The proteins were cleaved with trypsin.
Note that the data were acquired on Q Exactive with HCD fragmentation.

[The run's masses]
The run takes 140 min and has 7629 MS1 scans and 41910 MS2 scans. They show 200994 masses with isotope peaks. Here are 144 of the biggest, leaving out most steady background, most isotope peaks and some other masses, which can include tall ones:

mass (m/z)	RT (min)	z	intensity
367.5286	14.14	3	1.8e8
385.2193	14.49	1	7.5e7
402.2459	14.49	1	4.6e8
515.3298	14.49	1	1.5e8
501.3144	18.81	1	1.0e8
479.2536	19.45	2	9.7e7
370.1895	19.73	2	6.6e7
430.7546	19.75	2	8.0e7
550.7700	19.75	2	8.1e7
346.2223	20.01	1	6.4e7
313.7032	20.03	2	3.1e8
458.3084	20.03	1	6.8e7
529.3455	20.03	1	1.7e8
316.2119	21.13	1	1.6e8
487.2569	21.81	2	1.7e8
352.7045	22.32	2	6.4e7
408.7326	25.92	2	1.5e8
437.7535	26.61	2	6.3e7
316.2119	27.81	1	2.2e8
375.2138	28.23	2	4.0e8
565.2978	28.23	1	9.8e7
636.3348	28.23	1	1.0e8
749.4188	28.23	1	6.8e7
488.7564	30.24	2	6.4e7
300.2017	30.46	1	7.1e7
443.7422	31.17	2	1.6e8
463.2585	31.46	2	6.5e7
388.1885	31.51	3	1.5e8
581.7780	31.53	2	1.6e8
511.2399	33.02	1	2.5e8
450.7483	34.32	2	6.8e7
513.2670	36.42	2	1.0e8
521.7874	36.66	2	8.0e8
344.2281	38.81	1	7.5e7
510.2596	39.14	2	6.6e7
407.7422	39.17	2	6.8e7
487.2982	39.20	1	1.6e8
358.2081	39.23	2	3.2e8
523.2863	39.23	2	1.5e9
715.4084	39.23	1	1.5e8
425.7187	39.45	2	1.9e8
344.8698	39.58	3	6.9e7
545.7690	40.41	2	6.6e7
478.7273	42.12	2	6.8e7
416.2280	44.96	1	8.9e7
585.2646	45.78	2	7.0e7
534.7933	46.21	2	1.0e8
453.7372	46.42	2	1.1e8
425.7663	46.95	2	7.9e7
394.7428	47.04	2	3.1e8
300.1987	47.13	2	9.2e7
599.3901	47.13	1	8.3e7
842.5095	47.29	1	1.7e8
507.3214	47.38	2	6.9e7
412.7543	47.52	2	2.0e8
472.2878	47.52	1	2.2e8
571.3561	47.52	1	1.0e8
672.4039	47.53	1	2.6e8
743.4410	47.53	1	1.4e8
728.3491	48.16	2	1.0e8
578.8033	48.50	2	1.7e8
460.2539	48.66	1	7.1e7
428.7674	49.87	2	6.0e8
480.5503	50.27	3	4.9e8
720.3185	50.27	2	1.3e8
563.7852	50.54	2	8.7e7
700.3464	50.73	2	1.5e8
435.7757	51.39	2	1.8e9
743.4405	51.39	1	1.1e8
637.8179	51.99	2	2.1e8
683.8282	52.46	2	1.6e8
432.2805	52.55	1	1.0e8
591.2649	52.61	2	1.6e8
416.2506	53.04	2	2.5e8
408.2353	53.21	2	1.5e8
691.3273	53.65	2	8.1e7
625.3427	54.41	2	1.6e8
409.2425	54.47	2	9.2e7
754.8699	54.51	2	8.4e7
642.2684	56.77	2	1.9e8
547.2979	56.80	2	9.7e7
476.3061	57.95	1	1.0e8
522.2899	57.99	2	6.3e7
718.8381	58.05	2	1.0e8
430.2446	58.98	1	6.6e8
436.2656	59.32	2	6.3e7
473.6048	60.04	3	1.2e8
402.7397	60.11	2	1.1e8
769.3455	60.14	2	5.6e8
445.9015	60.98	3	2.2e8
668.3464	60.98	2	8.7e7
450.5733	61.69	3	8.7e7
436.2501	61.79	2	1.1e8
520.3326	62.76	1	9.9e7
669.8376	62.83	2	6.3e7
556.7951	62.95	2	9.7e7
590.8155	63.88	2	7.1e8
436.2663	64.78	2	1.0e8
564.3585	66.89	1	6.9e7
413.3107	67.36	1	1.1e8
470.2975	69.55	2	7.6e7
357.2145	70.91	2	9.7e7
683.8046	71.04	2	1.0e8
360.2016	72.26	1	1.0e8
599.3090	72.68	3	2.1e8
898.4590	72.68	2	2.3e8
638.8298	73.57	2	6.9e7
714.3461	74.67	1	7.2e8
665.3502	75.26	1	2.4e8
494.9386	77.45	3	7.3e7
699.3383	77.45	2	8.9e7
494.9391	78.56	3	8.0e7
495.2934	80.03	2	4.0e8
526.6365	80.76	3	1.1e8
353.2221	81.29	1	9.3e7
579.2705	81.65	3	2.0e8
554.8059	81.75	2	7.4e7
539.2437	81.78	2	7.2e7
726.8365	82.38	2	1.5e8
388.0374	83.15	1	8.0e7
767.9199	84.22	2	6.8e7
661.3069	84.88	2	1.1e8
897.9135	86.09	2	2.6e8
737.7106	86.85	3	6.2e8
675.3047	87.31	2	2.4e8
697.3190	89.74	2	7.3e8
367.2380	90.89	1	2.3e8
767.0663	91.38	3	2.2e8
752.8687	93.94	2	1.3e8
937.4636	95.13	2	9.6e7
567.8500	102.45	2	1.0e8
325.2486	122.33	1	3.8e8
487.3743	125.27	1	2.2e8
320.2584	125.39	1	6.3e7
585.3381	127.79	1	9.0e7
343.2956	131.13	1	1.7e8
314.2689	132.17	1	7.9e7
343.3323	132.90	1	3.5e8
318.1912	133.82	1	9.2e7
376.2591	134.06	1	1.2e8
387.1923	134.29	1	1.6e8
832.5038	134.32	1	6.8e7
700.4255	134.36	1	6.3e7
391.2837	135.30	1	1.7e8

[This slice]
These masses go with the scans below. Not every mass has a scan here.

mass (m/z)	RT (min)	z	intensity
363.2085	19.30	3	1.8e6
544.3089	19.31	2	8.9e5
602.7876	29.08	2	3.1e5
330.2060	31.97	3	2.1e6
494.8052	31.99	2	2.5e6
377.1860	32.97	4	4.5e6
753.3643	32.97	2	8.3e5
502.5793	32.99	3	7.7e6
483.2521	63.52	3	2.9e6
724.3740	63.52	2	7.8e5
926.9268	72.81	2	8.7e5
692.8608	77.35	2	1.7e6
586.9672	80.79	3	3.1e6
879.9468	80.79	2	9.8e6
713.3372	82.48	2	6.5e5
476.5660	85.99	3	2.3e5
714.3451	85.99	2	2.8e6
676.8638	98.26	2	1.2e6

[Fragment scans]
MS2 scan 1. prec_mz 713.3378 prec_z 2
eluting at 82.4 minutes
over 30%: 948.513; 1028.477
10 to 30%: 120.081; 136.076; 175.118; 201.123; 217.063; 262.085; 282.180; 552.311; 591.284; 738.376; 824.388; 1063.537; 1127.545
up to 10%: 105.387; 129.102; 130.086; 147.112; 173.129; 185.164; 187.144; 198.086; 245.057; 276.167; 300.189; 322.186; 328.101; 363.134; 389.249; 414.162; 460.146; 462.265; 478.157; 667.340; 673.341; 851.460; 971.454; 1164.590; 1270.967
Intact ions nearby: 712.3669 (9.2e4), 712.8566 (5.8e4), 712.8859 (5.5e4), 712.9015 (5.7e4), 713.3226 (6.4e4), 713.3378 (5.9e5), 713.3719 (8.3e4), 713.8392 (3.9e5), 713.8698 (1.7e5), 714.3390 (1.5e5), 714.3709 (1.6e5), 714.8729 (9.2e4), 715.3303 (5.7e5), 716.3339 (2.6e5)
Plausible peptides: {"M[Oxidation]NTDPIADYLTR": "99%"}
Explained peaks: 136.08 -> immonium Y, 175.12 -> y_1, 198.09 -> b_2-64, 245.06 -> b_2-17, 262.09 -> b_2, 276.17 -> y_2, 282.18 -> int. PIA, 363.13 -> b_3, 389.25 -> y_3, 414.16 -> b_4-64, 460.15 -> b_4-18, 478.16 -> b_4, 552.31 -> y_4, 667.34 -> y_5, 738.38 -> y_6, 851.46 -> y_7, 948.51 -> y_8, 1063.54 -> y_9, 1164.59 -> y_10

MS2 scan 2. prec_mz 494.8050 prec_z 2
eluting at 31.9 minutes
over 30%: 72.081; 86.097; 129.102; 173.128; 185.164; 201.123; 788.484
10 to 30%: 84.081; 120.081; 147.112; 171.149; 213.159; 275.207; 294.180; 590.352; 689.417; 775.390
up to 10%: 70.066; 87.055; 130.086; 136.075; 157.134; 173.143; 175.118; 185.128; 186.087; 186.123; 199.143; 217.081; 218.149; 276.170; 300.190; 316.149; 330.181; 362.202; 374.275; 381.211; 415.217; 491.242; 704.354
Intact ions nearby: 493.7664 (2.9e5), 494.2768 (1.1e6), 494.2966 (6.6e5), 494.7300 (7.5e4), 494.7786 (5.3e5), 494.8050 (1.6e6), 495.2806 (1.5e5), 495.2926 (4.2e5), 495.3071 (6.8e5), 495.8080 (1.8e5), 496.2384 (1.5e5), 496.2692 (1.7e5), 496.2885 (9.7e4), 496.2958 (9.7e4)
Plausible peptides: {"SIVVSEVKK": "90%"}
Explained peaks: 72.08 -> immonium V, 84.08 -> immonium K-17, 86.10 -> immonium L/I, 129.10 -> y_1-18, 130.09 -> y_1-17, 147.11 -> y_1, 171.15 -> int. VV-28, 173.13 -> a_2, 185.16 -> int. IV-28, 199.14 -> int. VV, 201.12 -> b_2, 213.16 -> int. IV, 217.08 -> int. SE, 275.21 -> y_2, 300.19 -> b_3, 316.15 -> int. VSE, 374.28 -> y_3, 415.22 -> int. VVSE, 590.35 -> y_5, 689.42 -> y_6, 788.48 -> y_7

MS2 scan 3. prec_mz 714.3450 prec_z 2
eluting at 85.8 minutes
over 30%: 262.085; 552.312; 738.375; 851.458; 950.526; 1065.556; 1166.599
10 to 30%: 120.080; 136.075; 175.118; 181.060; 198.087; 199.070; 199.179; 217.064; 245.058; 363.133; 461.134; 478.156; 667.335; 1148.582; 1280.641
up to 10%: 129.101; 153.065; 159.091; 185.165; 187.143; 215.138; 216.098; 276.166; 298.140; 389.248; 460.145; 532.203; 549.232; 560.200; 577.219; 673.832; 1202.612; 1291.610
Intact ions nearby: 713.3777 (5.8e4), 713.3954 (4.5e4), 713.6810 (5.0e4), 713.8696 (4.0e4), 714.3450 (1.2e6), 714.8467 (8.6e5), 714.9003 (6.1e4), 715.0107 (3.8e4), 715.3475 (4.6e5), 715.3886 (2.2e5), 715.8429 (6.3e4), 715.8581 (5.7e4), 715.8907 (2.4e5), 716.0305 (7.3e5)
Plausible peptides: {"M[Oxidation]NTDPIADYLTR as its M+2 isotope": "90%"}
Explained peaks: 136.08 -> immonium Y, 175.12 -> y_1, 187.14 -> int. LT-28, 198.09 -> b_2-64, 215.14 -> int. LT, 216.10 -> int. NT, 245.06 -> b_2-17, 262.09 -> b_2, 276.17 -> y_2, 363.13 -> b_3, 389.25 -> y_3, 460.15 -> b_4-18, 461.13 -> b_4-17, 478.16 -> b_4, 552.31 -> y_4, 667.34 -> y_5, 738.38 -> y_6, 851.46 -> y_7

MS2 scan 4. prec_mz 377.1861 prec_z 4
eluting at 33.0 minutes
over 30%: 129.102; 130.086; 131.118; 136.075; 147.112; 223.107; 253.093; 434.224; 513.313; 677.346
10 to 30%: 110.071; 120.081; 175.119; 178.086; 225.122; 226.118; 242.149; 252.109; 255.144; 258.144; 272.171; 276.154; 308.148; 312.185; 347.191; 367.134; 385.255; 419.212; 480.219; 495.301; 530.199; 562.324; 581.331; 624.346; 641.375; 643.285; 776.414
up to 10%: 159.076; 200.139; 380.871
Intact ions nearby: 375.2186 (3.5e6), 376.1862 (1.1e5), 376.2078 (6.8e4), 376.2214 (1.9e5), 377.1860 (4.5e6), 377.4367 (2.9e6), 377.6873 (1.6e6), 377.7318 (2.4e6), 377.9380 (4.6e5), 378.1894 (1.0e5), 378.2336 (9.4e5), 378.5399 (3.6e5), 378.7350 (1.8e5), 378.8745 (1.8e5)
Plausible peptides: {"SYDHNLVDKSAEK": "99%"}
Explained peaks: 110.07 -> immonium H, 129.10 -> y_1-18, 130.09 -> y_1-17, 136.08 -> immonium Y, 147.11 -> y_1, 159.08 -> int. SA, 223.11 -> a_2, 252.11 -> int. HN, 253.09 -> int. DH, 258.14 -> y_2-18, 276.15 -> y_2, 347.19 -> y_3, 367.13 -> int. DHN, 380.87 -> y_10^3, 419.21 -> y_11^3, 434.22 -> y_4, 480.22 -> int. DHNL, 530.20 -> int. YDHN, 677.35 -> y_6, 776.41 -> y_7

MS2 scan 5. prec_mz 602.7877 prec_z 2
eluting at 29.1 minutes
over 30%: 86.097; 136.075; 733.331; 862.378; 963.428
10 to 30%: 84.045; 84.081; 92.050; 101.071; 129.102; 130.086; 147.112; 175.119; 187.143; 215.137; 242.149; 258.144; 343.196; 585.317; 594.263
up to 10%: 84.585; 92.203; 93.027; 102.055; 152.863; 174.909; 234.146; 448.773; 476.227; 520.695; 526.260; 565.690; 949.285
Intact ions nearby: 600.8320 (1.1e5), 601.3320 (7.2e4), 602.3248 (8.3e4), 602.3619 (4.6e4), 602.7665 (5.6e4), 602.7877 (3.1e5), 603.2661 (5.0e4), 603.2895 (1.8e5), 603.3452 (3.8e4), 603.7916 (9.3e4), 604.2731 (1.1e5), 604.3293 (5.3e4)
Plausible peptides: {"GALTEEQAEEK": "90%"}
Explained peaks: 84.05 -> immonium E-18, 84.08 -> immonium K-17, 86.10 -> immonium L/I, 101.07 -> a_2, 102.06 -> immonium E, 129.10 -> y_1-18, 130.09 -> y_1-17, 147.11 -> y_1, 187.14 -> int. LT-28, 215.14 -> int. LT, 242.15 -> b_3, 258.14 -> y_2-18, 343.20 -> b_4, 476.23 -> y_4, 733.33 -> y_6, 862.38 -> y_7, 963.43 -> y_8

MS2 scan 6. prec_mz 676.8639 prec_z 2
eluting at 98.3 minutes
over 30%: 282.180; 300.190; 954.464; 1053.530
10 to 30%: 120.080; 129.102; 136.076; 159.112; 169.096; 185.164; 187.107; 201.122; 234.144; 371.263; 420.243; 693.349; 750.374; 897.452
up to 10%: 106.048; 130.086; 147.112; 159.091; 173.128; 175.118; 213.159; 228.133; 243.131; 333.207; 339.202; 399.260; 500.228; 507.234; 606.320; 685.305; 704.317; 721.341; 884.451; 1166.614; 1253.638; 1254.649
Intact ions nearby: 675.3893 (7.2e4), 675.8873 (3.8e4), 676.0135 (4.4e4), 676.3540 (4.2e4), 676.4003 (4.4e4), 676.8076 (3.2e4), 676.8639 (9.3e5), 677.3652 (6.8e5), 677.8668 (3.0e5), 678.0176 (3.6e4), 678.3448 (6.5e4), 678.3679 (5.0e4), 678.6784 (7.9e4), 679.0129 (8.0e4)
Plausible peptides: {"VSLVGFGSWSVSK": "99%"}
Explained peaks: 120.08 -> immonium F, 129.10 -> y_1-18, 130.09 -> y_1-17, 147.11 -> y_1, 159.09 -> immonium W, 159.11 -> a_2, 169.10 -> b_2-18, 173.13 -> int. SL-28, 185.16 -> int. LV-28, 187.11 -> b_2, 201.12 -> int. SL, 213.16 -> int. LV, 234.14 -> y_2, 282.18 -> b_3-18, 300.19 -> b_3, 333.21 -> y_3, 371.26 -> a_4, 399.26 -> b_4, 420.24 -> y_4, 606.32 -> y_5, 693.35 -> y_6, 750.37 -> y_7, 954.46 -> y_9, 1053.53 -> y_10, 1166.61 -> y_11, 1253.64 -> y_12, 1254.65 -> y_12 isotope

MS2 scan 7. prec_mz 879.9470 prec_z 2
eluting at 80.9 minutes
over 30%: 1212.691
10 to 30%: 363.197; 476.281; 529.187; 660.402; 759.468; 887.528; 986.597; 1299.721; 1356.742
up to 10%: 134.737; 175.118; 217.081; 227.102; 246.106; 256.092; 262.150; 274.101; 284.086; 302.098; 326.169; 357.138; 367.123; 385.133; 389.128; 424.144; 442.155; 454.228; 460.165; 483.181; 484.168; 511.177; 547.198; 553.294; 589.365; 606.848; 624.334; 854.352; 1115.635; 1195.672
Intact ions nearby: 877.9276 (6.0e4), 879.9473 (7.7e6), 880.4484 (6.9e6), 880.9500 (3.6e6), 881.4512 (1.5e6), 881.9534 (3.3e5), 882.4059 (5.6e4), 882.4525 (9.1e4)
Plausible peptides: {"EGDTGSPEVQIAILSSR": "99%"}
Explained peaks: 175.12 -> y_1, 217.08 -> int. DT, 227.10 -> int. PE, 246.11 -> int. TGS, 262.15 -> y_2, 274.10 -> a_3, 284.09 -> b_3-18, 302.10 -> b_3, 326.17 -> int. PEV, 385.13 -> b_4-18, 442.16 -> b_5-18, 454.23 -> int. PEVQ, 460.17 -> b_5, 529.19 -> b_6-18, 547.20 -> b_6, 606.85 -> y_11^2, 759.47 -> y_7, 854.35 -> b_9-18, 887.53 -> y_8, 986.60 -> y_9, 1115.64 -> y_10, 1195.67 -> y_11-17, 1212.69 -> y_11, 1299.72 -> y_12, 1356.74 -> y_13

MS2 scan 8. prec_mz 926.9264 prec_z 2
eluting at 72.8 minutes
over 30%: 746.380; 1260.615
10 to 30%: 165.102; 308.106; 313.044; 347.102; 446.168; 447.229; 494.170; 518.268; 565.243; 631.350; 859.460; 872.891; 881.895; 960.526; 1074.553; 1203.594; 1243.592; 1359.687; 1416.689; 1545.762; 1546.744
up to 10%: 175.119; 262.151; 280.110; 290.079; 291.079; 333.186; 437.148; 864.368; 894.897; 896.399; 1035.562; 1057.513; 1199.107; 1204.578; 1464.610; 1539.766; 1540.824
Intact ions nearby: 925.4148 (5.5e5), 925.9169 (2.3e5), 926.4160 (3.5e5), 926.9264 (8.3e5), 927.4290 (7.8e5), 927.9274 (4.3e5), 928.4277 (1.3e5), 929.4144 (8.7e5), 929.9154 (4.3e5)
Plausible peptides: {"FC[Carbamidomethyl]EGVGENTLDIANASR": "99%"}
Explained peaks: 175.12 -> y_1, 262.15 -> y_2, 280.11 -> a_2, 290.08 -> int. C[Carbamidomethyl]E, 308.11 -> b_2, 333.19 -> y_3, 347.10 -> int. C[Carbamidomethyl]EG, 437.15 -> b_3, 446.17 -> int. C[Carbamidomethyl]EGV, 447.23 -> y_4, 494.17 -> b_4, 518.27 -> y_5, 631.35 -> y_6, 746.38 -> y_7, 859.46 -> y_8, 1074.55 -> y_10, 1203.59 -> y_11, 1243.59 -> y_12-17, 1260.62 -> y_12, 1359.69 -> y_13, 1545.76 -> y_15

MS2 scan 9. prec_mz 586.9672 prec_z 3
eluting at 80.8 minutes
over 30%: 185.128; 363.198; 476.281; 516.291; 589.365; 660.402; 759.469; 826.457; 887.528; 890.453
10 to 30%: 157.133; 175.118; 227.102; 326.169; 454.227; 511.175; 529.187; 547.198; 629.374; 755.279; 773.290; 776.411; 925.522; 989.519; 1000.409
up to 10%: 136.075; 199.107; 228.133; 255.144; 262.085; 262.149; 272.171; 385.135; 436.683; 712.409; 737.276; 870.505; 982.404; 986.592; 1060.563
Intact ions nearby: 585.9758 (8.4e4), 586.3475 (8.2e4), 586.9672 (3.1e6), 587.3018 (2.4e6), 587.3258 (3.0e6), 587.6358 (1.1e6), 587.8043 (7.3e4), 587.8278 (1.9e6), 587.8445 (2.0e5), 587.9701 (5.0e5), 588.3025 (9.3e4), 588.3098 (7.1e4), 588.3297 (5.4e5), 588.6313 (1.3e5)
The same neutral mass as scan 7, in a different charge state and at about the same time. Recurring here: scan 7's b_6, y_1, y_2, y_7, y_8 and y_9.
Plausible peptides: {"EGDTGSPEVQIAILSSR": "90%"}
Explained peaks: 175.12 -> y_1, 262.15 -> y_2, 326.17 -> int. PEV, 385.14 -> b_4-18, 454.23 -> int. PEVQ, 529.19 -> b_6-18, 547.20 -> b_6, 755.28 -> b_8-18, 759.47 -> y_7, 773.29 -> b_8, 870.51 -> y_8-17, 887.53 -> y_8, 982.40 -> b_10-18, 986.59 -> y_9, 1000.41 -> b_10

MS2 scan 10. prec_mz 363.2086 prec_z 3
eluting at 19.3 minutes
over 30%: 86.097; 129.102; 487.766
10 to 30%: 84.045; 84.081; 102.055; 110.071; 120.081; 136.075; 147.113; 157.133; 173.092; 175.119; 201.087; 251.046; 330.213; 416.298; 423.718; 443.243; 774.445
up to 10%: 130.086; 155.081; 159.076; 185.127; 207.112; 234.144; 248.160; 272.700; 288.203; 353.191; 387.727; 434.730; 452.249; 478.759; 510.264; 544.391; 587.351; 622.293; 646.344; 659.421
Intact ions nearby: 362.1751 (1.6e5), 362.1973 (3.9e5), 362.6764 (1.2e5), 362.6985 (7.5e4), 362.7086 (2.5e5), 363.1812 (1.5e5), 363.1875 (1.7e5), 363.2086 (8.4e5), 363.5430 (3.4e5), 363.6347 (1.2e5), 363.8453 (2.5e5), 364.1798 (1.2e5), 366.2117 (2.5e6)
Plausible peptides: {"LAEDDKIRK": "99%"}
Explained peaks: 84.05 -> immonium E-18, 84.08 -> immonium K-17, 86.10 -> immonium L/I, 102.06 -> immonium E, 129.10 -> y_1-18, 130.09 -> y_1-17, 147.11 -> y_1, 157.13 -> a_2, 173.09 -> int. AE-28, 185.13 -> b_2, 201.09 -> int. AE, 272.70 -> y_4^2, 330.21 -> y_5^2, 387.73 -> y_6^2, 416.30 -> y_3, 443.24 -> y_7-18^2, 452.25 -> y_7^2, 478.76 -> y_8-18^2, 487.77 -> y_8^2, 544.39 -> y_4, 659.42 -> y_5, 774.45 -> y_6

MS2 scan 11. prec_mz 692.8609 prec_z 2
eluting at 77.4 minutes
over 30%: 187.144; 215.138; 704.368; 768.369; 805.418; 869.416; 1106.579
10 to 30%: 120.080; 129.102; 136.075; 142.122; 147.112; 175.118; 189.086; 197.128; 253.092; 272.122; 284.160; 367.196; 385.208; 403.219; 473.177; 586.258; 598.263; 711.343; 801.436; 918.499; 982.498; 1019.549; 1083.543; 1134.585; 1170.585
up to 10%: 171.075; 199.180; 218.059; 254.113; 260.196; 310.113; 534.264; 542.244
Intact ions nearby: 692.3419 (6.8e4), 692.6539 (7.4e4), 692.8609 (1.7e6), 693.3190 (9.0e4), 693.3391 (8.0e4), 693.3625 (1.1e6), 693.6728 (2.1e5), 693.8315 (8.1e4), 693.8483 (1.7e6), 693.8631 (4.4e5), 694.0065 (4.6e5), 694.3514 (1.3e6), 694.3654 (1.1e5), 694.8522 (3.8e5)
Plausible peptides: {"LTSTITGVE[Methyl]M[Oxidation]FR": "55%", "other": "45%"}
Explained peaks: 120.08 -> immonium F, 171.08 -> int. TS-18, 175.12 -> y_1, 187.14 -> a_2, 189.09 -> int. TS, 197.13 -> b_2-18, 215.14 -> b_2, 284.16 -> b_3-18, 385.21 -> b_4-18, 403.22 -> b_4, 704.37 -> y_6-64, 711.34 -> y_5, 768.37 -> y_6, 805.42 -> y_7-64, 869.42 -> y_7, 918.50 -> y_8-64, 982.50 -> y_8, 1019.55 -> y_9-64, 1083.54 -> y_9, 1106.58 -> y_10-64, 1170.59 -> y_10

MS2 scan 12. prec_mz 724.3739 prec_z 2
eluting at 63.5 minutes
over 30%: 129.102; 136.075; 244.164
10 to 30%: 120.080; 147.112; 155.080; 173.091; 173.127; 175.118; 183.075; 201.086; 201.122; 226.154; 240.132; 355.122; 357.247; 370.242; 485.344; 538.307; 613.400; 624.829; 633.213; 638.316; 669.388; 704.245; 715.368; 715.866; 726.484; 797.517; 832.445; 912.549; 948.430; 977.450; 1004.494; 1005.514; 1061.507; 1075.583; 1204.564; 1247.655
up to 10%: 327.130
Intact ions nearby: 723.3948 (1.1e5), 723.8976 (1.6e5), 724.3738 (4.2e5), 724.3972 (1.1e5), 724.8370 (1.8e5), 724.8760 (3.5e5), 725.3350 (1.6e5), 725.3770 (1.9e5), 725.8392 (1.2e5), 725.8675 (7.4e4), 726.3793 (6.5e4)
Plausible peptides: {"EAGDYEGLQKLPK": "99%"}
Explained peaks: 129.10 -> y_1-18, 136.08 -> immonium Y, 147.11 -> y_1, 173.09 -> a_2, 183.08 -> b_2-18, 201.09 -> b_2, 226.15 -> y_2-18, 244.16 -> y_2, 355.12 -> b_4-18, 357.25 -> y_3, 370.24 -> int. LQK, 485.34 -> y_4, 538.31 -> y_9^2, 613.40 -> y_5, 704.25 -> b_7-18, 715.37 -> precursor-18^2, 715.87 -> precursor-18^2 isotope, 726.48 -> y_6, 912.55 -> y_8, 1247.66 -> y_11

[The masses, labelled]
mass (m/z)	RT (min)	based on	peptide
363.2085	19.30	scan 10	LAEDDKIRK
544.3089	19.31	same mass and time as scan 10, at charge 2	LAEDDKIRK
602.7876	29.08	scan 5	GALTEEQAEEK
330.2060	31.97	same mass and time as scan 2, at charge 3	SIVVSEVKK
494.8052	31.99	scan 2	SIVVSEVKK
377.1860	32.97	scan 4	SYDHNLVDKSAEK
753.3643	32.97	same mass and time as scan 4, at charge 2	SYDHNLVDKSAEK
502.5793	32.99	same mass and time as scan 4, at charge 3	SYDHNLVDKSAEK
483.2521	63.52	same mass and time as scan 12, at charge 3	EAGDYEGLQKLPK
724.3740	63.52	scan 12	EAGDYEGLQKLPK
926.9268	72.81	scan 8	FC[Carbamidomethyl]EGVGENTLDIANASR
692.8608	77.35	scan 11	LTSTITGVE[Methyl]M[Oxidation]FR (uncertain)
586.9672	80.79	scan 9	EGDTGSPEVQIAILSSR
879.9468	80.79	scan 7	EGDTGSPEVQIAILSSR
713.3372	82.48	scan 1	M[Oxidation]NTDPIADYLTR
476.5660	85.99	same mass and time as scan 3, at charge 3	M[Oxidation]NTDPIADYLTR as its M+2 isotope
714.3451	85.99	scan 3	M[Oxidation]NTDPIADYLTR as its M+2 isotope
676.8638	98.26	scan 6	VSLVGFGSWSVSK